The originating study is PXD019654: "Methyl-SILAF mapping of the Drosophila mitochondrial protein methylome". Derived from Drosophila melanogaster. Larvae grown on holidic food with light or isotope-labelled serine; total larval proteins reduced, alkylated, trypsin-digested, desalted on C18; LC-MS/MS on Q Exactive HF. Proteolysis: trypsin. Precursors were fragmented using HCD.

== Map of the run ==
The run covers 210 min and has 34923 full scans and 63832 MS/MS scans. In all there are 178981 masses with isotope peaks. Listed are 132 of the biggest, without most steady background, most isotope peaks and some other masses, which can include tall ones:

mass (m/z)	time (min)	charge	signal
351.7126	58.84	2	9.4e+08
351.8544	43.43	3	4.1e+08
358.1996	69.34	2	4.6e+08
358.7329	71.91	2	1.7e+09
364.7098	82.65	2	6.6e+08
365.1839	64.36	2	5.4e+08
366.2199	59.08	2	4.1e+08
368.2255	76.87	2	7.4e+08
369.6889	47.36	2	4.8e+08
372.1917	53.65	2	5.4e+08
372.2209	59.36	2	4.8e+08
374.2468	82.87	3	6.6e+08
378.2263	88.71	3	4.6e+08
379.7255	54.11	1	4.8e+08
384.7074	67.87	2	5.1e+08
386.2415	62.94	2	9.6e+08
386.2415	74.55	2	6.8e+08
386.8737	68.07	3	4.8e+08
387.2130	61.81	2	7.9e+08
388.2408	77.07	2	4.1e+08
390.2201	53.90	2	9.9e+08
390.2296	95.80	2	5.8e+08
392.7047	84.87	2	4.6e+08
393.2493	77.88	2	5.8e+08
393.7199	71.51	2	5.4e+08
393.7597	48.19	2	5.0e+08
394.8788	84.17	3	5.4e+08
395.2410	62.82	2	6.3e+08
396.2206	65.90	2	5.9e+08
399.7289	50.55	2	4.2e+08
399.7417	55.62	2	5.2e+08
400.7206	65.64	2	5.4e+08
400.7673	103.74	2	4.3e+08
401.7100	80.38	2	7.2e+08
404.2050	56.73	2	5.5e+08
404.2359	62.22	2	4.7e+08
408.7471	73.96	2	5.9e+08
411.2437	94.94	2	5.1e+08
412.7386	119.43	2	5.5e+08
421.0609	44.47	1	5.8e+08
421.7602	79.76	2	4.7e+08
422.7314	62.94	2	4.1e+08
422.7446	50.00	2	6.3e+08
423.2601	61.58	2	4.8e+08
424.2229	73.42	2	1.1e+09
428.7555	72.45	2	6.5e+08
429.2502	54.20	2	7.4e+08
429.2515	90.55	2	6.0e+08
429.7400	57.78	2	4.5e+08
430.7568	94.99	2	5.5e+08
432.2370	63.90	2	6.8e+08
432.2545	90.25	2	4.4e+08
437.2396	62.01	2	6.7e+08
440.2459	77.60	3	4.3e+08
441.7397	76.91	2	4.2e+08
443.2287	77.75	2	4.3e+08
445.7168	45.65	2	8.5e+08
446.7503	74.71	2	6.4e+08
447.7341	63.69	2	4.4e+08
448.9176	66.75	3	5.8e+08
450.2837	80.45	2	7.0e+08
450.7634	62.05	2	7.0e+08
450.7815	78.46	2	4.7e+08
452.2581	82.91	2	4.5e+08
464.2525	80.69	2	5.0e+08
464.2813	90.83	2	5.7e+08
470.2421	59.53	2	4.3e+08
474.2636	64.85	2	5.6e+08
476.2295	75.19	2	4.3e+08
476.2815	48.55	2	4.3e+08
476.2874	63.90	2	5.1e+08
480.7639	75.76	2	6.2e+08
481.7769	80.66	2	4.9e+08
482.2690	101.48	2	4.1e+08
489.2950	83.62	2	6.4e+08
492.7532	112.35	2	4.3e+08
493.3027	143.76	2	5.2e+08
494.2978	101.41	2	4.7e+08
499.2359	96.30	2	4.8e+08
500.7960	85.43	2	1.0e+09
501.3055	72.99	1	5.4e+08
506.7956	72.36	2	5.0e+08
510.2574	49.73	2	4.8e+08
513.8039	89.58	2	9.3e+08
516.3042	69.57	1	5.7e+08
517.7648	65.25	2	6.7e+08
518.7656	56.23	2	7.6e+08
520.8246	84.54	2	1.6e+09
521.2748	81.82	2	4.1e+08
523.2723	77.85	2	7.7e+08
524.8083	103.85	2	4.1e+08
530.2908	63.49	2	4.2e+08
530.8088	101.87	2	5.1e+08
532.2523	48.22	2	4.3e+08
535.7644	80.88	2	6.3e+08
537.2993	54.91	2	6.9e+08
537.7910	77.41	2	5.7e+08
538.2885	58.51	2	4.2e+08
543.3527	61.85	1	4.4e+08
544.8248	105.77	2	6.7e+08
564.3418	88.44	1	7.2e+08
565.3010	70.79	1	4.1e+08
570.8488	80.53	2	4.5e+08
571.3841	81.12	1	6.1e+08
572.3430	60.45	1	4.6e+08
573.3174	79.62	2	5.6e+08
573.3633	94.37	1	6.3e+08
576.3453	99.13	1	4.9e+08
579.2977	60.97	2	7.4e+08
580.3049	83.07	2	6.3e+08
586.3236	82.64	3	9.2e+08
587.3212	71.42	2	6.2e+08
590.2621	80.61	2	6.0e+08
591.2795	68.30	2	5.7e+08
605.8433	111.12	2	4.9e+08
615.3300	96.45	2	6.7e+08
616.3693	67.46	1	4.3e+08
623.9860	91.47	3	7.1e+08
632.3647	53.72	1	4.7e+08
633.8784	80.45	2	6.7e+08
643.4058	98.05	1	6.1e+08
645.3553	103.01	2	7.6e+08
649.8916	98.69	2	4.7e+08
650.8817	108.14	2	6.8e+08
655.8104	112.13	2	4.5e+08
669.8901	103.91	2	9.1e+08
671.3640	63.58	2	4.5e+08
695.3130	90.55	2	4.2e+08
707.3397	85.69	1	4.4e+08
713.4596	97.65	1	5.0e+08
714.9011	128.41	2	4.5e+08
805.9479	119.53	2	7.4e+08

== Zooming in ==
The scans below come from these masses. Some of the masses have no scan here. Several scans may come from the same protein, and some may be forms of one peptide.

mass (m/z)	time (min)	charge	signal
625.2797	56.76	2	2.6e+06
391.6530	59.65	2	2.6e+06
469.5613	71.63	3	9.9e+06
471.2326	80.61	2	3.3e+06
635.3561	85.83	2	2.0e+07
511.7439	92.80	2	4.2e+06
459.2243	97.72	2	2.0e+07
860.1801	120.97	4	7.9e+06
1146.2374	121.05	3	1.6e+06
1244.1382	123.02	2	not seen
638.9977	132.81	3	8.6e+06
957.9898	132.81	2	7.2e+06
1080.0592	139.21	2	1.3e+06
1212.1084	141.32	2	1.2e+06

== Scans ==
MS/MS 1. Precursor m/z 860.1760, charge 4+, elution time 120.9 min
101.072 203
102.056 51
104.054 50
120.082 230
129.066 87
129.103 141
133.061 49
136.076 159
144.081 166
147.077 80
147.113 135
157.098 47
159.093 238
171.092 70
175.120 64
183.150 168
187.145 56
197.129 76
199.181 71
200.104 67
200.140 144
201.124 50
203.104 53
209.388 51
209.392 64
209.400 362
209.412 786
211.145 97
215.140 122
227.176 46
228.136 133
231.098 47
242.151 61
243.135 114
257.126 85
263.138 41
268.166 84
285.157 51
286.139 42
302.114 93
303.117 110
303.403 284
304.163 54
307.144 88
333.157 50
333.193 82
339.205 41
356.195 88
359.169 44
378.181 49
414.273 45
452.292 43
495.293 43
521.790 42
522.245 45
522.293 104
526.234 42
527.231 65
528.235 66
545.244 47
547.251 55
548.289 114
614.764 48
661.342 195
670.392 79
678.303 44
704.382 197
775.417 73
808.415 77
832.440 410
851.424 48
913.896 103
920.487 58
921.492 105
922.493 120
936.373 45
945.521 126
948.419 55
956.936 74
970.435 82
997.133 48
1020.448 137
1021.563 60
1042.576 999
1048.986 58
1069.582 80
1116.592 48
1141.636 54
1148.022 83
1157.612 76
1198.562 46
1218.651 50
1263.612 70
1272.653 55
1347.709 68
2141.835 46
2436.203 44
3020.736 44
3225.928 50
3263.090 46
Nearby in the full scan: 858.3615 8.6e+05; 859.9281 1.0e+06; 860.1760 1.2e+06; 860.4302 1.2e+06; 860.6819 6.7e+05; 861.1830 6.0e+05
Assignments:
- 147.11: y1
- 307.14: y2
- 378.18: y3
- 548.29: y5
- 704.38: y7
- 775.42: y8
- 832.44: y9
- 945.52: y10
- 1042.58: y11
- 521.79: y11++
- 1141.64: y12
- 1020.45: b10
- 913.90: b18++
- 970.44: b19++
- 1148.02: b23++
- 129.10: y1-H2O
- 228.14: VGA internal
- 242.15: LGA internal
- 257.13: GAQ internal
- 268.17: PLG internal
- 285.16: NGI internal
- 339.21: PLGA internal
- 356.20: VGAQ internal
- 495.29: PLGAGV internal
- 101.07: Q immonium
- 104.05: M immonium
- 120.08: F immonium
- 136.08: Y immonium
- 522.29: y11++ iso1
Best hit: GKGGSMHMYAPNFYGGNGIVGAQVPLGAGVGLAC(+57.02)K picked at isotope +2
Probability: 70%
Alternatives: GKGGSMHMYAPNFYGGNGIVGAQ(+0.98)VPLGAGVGLAC(+57.02)K picked at isotope +1 - 10%
The extra dalton could be deamidation or an isotope peak.
Source protein: Pyruvate dehydrogenase E1 component subunit alpha (Pdha1, Q7KVX1)

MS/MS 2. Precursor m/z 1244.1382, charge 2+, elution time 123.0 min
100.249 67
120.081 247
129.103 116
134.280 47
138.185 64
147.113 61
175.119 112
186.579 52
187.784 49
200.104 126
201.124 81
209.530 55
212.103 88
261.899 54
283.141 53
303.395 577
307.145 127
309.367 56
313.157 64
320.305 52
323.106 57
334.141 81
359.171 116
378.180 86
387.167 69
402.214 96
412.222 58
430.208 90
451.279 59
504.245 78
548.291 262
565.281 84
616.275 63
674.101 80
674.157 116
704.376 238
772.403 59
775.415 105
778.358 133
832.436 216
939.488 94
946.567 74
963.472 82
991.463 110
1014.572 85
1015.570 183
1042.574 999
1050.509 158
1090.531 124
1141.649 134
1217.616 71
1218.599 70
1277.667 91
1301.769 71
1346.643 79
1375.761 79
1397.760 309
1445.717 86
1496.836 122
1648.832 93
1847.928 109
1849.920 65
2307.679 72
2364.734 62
Assignments:
- 147.11: y1
- 307.15: y2
- 378.18: y3
- 548.29: y5
- 704.38: y7
- 775.42: y8
- 832.44: y9
- 1042.57: y11
- 1141.65: y12
- 1397.76: y15
- 1496.84: y16
- 283.14: b3
- 430.21: b4
- 991.46: b10
- 1090.53: b11
- 1218.60: b13
- 1346.64: b14
- 1445.72: b15
- 129.10: y1-H2O
- 939.49: y21-NH3++
- 402.21: a4
- 963.47: a10
- 200.10: AQ internal
- 212.10: PN internal
- 359.17: PNF internal
- 120.08: F immonium
Best hit: APNFYGGNGIVGAQVPLGAGVGLAC(+57.02)K
Probability: 90%
Source protein: Pyruvate dehydrogenase E1 component subunit alpha (Pdha1, Q7KVX1)

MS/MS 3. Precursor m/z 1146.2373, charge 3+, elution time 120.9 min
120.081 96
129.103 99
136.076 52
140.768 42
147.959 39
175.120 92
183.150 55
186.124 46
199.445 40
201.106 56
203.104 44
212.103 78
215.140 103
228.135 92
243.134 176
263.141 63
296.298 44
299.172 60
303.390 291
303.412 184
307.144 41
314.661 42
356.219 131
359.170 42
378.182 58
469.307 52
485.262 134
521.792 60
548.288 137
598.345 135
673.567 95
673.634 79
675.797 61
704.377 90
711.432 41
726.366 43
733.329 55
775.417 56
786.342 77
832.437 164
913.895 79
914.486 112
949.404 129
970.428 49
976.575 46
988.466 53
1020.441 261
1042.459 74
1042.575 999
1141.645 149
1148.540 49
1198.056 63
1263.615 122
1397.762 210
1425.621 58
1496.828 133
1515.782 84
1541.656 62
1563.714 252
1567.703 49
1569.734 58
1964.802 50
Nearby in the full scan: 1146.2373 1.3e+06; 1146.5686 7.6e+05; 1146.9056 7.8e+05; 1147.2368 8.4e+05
Assignments:
- 307.14: y2
- 378.18: y3
- 548.29: y5
- 704.38: y7
- 775.42: y8
- 832.44: y9
- 1042.58: y11
- 521.79: y11++
- 1141.65: y12
- 1397.76: y15
- 1496.83: y16
- 186.12: b2
- 786.34: b8
- 949.40: b9
- 1020.44: b10
- 913.90: b18++
- 970.43: b19++
- 129.10: y1-H2O
- 212.10: PN internal
- 228.14: QV internal
- 299.17: AQV internal
- 359.17: PNF internal
- 120.08: F immonium
- 136.08: Y immonium
Best hit: GKGGSMHMYAPNFYGGNGIVGAQVPLGAGVGLAC(+57.02)K picked at isotope +1
Probability: 85%
Source protein: Pyruvate dehydrogenase E1 component subunit alpha (Pdha1, Q7KVX1)

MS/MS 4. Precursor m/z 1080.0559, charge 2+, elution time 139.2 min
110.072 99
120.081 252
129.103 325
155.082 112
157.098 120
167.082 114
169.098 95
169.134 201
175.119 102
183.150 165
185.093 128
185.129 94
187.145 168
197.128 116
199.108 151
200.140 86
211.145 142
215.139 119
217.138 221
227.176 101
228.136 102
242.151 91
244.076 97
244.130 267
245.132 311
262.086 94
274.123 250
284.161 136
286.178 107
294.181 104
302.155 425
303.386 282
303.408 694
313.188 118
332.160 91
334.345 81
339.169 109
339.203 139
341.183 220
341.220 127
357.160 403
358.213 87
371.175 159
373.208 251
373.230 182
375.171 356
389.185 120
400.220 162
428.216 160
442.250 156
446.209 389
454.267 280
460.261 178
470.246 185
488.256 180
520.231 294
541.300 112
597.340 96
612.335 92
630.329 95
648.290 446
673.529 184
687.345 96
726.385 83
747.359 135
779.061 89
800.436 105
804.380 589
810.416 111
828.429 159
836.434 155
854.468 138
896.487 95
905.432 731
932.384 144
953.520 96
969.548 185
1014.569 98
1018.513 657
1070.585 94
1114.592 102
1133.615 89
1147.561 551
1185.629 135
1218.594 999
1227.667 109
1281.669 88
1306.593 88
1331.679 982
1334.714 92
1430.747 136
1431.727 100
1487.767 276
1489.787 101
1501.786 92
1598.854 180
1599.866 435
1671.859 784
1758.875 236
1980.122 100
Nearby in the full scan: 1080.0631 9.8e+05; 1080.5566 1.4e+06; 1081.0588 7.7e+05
Assignments:
- 175.12: y1
- 520.23: y5
- 648.29: y6
- 747.36: y7
- 804.38: y8
- 905.43: y9
- 1018.51: y10
- 1147.56: y11
- 1218.59: y12
- 1331.68: y13
- 1430.75: y14
- 1487.77: y15
- 1671.86: y17
- 836.43: y17++
- 1758.88: y18
- 245.13: b2
- 302.16: b3
- 488.26: b5
- 828.43: b9
- 470.25: b5-H2O
- 810.42: b9-H2O
- 217.14: a2
- 460.26: a5
- 800.44: a9
- 129.10: GV-CO internal
- 157.10: GV internal
- 167.08: SP-H2O internal
- 185.09: SP internal
- 185.13: LA internal
- 187.15: LT-CO internal
- 197.13: LT-H2O internal
- 200.14: VQ-CO internal
- 215.14: LT internal
- 228.14: VQ internal
- 244.13: GVS internal
- 284.16: VSP internal
- 341.18: GVSP internal
- 341.22: GVLA internal
- 375.17: MGVS internal
- 454.27: PSGVL internal
Best hit: LMGVSPSGVLAELTGVQGGC(+57.02)AR
Probability: 99%
Source protein: Pyruvate dehydrogenase E1 component subunit alpha (Pdha1, Q7KVX1)

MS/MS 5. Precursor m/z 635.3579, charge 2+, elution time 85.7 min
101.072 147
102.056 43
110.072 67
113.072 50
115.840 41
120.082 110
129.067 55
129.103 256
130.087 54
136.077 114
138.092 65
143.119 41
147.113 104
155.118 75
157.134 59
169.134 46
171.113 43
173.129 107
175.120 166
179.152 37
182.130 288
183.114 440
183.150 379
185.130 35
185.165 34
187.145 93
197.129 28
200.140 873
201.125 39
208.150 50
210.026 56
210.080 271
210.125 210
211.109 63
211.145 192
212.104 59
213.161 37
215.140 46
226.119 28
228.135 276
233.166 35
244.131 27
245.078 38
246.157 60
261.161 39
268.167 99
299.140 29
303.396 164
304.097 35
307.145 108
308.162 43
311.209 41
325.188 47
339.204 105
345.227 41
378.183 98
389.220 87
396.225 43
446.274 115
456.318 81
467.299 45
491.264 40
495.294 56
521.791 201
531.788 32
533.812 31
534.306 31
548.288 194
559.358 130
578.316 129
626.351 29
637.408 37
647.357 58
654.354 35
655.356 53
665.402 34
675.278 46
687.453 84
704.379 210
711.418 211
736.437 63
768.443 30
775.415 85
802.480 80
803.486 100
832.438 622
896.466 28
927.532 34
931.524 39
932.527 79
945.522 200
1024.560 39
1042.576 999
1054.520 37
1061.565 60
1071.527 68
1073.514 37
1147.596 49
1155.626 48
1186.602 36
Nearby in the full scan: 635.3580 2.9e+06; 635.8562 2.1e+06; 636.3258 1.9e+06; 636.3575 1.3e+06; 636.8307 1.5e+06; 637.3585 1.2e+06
Against scan 2, this peptide measures about 1217.56 Da lighter. Recurring here: scan 2's y1, y2, y3, y5, y7, y8, y9 and y11.
Assignments:
- 147.11: y1
- 307.15: y2
- 378.18: y3
- 491.26: y4
- 548.29: y5
- 647.36: y6
- 704.38: y7
- 775.42: y8
- 832.44: y9
- 945.52: y10
- 1042.58: y11
- 521.79: y11++
- 228.14: b2
- 325.19: b3
- 495.29: b5
- 129.10: y1-H2O
- 130.09: y1-NH3
- 210.13: b2-H2O
- 211.11: b2-NH3
- 308.16: b3-NH3
- 101.07: a1
- 200.14: a2
- 467.30: a5
- 626.35: precursor-H2O++
- 129.07: GA internal
- 143.12: LG-CO internal
- 157.13: LA-CO internal
- 169.13: VP-CO internal
- 171.11: LG internal
- 183.15: PL-CO internal
- 185.13: LA internal
- 197.13: VP internal
- 211.15: PL internal
- 268.17: PLG internal
- 339.20: PLGA internal
- 396.23: PLGAG internal
Best hit: QVPLGAGVGLAC(+57.02)K
Probability: 99%
Source protein: Pyruvate dehydrogenase E1 component subunit alpha (Pdha1, Q7KVX1)

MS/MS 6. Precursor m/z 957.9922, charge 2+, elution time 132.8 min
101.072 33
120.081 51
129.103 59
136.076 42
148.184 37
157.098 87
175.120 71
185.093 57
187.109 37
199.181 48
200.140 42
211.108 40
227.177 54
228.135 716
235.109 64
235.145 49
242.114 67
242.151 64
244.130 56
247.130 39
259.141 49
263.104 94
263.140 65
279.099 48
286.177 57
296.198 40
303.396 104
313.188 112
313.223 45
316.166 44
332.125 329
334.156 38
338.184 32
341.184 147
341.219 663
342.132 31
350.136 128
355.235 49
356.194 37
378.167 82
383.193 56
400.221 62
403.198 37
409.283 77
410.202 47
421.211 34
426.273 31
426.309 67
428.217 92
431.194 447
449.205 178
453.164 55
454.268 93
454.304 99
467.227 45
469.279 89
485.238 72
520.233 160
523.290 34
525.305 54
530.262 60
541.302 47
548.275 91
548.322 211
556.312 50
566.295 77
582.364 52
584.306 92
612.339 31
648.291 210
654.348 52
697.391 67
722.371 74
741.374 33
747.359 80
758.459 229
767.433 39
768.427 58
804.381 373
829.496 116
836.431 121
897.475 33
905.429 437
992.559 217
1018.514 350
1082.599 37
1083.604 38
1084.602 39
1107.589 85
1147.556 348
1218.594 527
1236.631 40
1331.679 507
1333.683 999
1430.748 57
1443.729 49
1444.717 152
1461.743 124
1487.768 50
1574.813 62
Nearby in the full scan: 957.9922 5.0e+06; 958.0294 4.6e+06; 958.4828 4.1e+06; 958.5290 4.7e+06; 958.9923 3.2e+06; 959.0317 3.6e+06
Relative to scan 4, the neutral mass is about 244.13 Da lighter. Shared peaks include scan 4's y9, y10, y11, y12, y13, y14, y15 and y17++. Shifted by that mass: that scan's b5 to 244.13 (b3 here), b9 to 584.31 (b7 here).
Assignments:
- 175.12: y1
- 520.23: y5
- 648.29: y6
- 747.36: y7
- 804.38: y8
- 905.43: y9
- 1018.51: y10
- 1147.56: y11
- 1218.59: y12
- 1331.68: y13
- 1430.75: y14
- 1487.77: y15
- 1574.81: y16
- 836.43: y17++
- 157.10: b2
- 244.13: b3
- 341.18: b4
- 428.22: b5
- 485.24: b6
- 584.31: b7
- 697.39: b8
- 768.43: b9
- 897.48: b10
- 410.20: b5-H2O
- 467.23: b6-H2O
- 566.30: b7-H2O
- 129.10: a2
- 313.19: a4
- 400.22: a5
- 556.31: a7
- 242.11: PSG internal
- 341.22: GVLA internal
- 454.27: PSGVL internal
- 525.31: PSGVLA internal
- 101.07: Q immonium
Best hit: GVSPSGVLAELTGVQGGC(+57.02)AR
Probability: 99%
Source protein: Pyruvate dehydrogenase E1 component subunit alpha (Pdha1, Q7KVX1)

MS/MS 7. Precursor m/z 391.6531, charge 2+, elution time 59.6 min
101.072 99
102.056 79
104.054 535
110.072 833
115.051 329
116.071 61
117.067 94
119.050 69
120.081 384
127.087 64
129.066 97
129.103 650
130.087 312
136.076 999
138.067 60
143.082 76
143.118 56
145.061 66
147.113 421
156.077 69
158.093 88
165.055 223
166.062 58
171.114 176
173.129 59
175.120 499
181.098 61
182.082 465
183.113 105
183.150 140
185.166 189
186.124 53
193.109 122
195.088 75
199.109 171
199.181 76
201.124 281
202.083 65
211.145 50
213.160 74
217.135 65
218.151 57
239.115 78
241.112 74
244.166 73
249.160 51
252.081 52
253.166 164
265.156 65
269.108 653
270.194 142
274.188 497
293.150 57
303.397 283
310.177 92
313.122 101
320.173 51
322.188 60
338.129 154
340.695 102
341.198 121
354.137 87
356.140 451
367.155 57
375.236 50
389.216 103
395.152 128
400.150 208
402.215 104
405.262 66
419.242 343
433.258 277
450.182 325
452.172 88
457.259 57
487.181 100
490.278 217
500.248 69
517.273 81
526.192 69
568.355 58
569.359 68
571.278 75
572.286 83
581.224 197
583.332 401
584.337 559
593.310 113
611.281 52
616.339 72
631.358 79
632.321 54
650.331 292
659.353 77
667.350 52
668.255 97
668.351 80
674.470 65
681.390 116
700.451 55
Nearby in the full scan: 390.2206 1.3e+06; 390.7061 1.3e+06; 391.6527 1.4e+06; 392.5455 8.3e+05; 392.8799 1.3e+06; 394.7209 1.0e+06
Assignments:
- 182.08: y1
- 313.12: y2
- 450.18: y3
- 581.22: y4
- 668.26: y5
- 115.05: b2
- 202.08: b3
- 354.14: y6-H2O++
- 452.17: b5-H2O
- 338.13: SMH-H2O internal
- 356.14: SMH internal
- 400.15: MHM internal
- 487.18: SMHM internal
- 104.05: M immonium
- 110.07: H immonium
- 136.08: Y immonium
Best hit: GGSMHMY
Probability: 60%
Source protein: Pyruvate dehydrogenase E1 component subunit alpha (Pdha1, Q7KVX1), if the peptide is right

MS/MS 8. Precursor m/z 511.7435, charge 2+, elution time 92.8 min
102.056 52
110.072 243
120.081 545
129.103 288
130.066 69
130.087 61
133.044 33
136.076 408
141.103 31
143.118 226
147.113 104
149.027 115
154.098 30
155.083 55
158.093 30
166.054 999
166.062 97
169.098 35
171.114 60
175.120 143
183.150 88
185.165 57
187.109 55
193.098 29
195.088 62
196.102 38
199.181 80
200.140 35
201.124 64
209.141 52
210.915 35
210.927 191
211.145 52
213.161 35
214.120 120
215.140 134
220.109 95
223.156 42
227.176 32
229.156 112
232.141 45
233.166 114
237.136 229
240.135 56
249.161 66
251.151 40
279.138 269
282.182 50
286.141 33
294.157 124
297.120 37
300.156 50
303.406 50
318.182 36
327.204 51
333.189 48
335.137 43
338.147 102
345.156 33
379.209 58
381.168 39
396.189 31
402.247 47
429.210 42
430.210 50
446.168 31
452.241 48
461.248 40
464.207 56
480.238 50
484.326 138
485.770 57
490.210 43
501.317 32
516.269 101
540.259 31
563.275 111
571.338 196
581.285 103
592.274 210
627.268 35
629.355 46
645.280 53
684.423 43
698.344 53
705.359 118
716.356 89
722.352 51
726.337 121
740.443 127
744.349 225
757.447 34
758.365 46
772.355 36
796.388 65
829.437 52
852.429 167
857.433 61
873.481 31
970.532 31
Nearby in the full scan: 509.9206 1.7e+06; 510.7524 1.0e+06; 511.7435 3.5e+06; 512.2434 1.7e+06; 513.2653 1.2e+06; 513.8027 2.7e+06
Assignments:
- 166.05: y1
- 279.14: y2
- 237.14: b2
- 294.16: b3
- 480.24: b4
- 581.29: b5
- 744.35: b6
- 857.43: b7
- 102.06: y1-CH4SO
- 215.14: y2-CH4SO
- 722.35: y6-CH4SO
- 563.28: b5-H2O
- 726.34: b6-H2O
- 209.14: a2
- 452.24: a4
- 716.36: a6
- 829.44: a7
- 345.16: GWT internal
- 381.17: HGW internal
- 110.07: H immonium
- 136.08: Y immonium
Best hit: VHGWTYLM(+15.99)
Probability: 99%
Source protein: Pyruvate dehydrogenase E1 component subunit alpha (Pdha1, Q7KVX1)

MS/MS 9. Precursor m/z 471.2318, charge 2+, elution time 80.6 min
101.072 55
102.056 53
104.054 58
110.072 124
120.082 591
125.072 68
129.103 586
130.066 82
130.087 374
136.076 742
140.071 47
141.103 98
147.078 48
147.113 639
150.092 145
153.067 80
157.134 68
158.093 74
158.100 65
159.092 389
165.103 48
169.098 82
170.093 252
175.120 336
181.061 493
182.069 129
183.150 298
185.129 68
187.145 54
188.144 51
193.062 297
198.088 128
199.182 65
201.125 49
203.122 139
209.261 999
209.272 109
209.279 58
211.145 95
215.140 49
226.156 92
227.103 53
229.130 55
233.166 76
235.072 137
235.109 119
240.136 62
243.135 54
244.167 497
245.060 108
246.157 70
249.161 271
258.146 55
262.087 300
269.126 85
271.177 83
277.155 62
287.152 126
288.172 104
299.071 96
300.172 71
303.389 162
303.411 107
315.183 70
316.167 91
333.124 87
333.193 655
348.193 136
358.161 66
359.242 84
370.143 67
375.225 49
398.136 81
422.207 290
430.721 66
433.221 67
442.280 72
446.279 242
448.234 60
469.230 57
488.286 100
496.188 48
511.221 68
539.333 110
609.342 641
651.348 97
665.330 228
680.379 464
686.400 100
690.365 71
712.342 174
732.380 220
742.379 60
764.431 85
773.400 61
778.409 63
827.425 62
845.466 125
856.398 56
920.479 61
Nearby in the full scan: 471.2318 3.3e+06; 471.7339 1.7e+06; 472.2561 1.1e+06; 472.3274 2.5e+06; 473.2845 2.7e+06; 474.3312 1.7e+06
Assignments:
- 147.11: y1
- 333.19: y2
- 446.28: y3
- 609.34: y4
- 680.38: y5
- 262.09: b2
- 333.12: b3
- 496.19: b4
- 129.10: y1-H2O
- 130.09: y1-NH3
- 315.18: y2-H2O
- 316.17: y2-NH3
- 198.09: b2-CH4SO
- 245.06: b2-NH3
- 269.13: b3-CH4SO
- 348.19: AYL internal
- 104.05: M immonium
- 136.08: Y immonium
- 159.09: W immonium
Best hit: NM(+15.99)AYLWK
Probability: 99%
Source protein: Pyruvate dehydrogenase E1 component subunit alpha (Pdha1, Q7KVX1)

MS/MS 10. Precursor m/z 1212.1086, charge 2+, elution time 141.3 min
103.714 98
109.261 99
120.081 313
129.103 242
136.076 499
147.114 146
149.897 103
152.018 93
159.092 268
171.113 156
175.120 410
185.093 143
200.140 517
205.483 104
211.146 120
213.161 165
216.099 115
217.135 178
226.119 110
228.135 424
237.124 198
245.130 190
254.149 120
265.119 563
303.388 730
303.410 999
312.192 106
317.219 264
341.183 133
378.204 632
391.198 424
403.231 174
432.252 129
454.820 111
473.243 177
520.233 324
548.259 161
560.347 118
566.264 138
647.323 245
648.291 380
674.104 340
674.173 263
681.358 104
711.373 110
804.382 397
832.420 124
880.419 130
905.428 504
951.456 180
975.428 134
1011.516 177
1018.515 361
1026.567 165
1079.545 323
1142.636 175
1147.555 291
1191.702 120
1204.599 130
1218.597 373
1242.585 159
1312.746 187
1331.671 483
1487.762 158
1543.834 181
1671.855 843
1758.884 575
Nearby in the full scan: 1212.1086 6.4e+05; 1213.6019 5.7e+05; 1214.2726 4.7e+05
Against scan 4, this peptide measures about 264.11 Da heavier. Shared peaks include that scan's y9, y10, y11, y12, y13, y15, y17 and y18. Moved by the same mass: that scan's b3 to 566.26 (b5 here).
Assignments:
- 175.12: y1
- 520.23: y5
- 648.29: y6
- 804.38: y8
- 905.43: y9
- 1018.52: y10
- 1147.56: y11
- 1218.60: y12
- 1331.67: y13
- 1487.76: y15
- 1671.86: y17
- 1758.88: y18
- 265.12: b2
- 378.20: b3
- 566.26: b5
- 548.26: b5-H2O
- 647.32: b6-H2O
- 237.12: a2
- 185.09: SP internal
- 200.14: VQ-CO internal
- 213.16: VL internal
- 228.14: VQ internal
- 245.13: LM internal
- 341.18: GVSP internal
- 136.08: Y immonium
Best hit: TYLMGVSPSGVLAELTGVQGGC(+57.02)AR
Probability: 99%
Source protein: Pyruvate dehydrogenase E1 component subunit alpha (Pdha1, Q7KVX1)

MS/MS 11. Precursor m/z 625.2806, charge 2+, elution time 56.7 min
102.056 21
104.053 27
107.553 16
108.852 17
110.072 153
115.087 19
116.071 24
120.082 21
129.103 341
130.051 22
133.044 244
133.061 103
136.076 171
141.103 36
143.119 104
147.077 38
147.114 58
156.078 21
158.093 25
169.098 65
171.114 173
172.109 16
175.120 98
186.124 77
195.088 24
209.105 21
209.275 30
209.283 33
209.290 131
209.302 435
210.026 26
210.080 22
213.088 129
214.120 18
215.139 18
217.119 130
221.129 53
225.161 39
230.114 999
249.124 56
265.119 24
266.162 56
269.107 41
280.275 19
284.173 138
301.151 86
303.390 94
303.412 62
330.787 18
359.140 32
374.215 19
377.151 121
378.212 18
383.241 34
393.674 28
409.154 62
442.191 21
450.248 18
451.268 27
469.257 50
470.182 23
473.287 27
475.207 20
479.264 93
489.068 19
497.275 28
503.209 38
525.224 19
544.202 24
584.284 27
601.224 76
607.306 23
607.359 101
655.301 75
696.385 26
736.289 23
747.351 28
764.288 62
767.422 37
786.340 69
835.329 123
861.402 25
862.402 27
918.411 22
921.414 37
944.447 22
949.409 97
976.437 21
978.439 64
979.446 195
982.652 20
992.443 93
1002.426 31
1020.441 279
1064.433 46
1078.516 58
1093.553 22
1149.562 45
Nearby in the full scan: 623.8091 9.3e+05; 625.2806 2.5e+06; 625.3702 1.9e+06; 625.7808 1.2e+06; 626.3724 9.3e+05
Assignments:
- 133.06: y1
- 230.11: y2
- 301.15: y3
- 1064.43: y10
- 186.12: b2
- 655.30: b7
- 786.34: b8
- 393.67: b8++
- 949.41: b9
- 475.21: b9++
- 1020.44: b10
- 213.09: y2-NH3
- 169.10: b2-NH3
- 1002.43: b10-H2O
- 921.41: a9
- 992.44: a10
- 503.21: HMYA internal
- 104.05: M immonium
- 110.07: H immonium
- 136.08: Y immonium
Best hit: GKGGSMHMYAPN
Probability: 99%
Source protein: Pyruvate dehydrogenase E1 component subunit alpha (Pdha1, Q7KVX1)

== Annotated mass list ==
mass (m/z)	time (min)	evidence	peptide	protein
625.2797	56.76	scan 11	GKGGSMHMYAPN	Pdha1
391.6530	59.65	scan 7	GGSMHMY (uncertain)	Pdha1, if the peptide is right
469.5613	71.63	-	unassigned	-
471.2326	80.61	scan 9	NM(+15.99)AYLWK	Pdha1
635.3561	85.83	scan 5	QVPLGAGVGLAC(+57.02)K	Pdha1
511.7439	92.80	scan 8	VHGWTYLM(+15.99)	Pdha1
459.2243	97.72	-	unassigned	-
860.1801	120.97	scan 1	GKGGSMHMYAPNFYGGNGIVGAQVPLGAGVGLAC(+57.02)K picked at isotope +2 (uncertain)	Pdha1
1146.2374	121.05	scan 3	GKGGSMHMYAPNFYGGNGIVGAQVPLGAGVGLAC(+57.02)K picked at isotope +1	Pdha1
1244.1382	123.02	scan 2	APNFYGGNGIVGAQVPLGAGVGLAC(+57.02)K	Pdha1
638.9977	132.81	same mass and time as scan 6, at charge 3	GVSPSGVLAELTGVQGGC(+57.02)AR	Pdha1
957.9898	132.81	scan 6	GVSPSGVLAELTGVQGGC(+57.02)AR	Pdha1
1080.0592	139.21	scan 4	LMGVSPSGVLAELTGVQGGC(+57.02)AR	Pdha1
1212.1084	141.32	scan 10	TYLMGVSPSGVLAELTGVQGGC(+57.02)AR	Pdha1

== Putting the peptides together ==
- Scans 1, 2, 3, 4, 5, 6, 8, 9, 10 and 11: 9 peptides of Pyruvate dehydrogenase E1 component subunit alpha (Pdha1, Q7KVX1). These scans cover residues 168-230 and 257-263 of its 443 residues. Scan 7 may belong here too.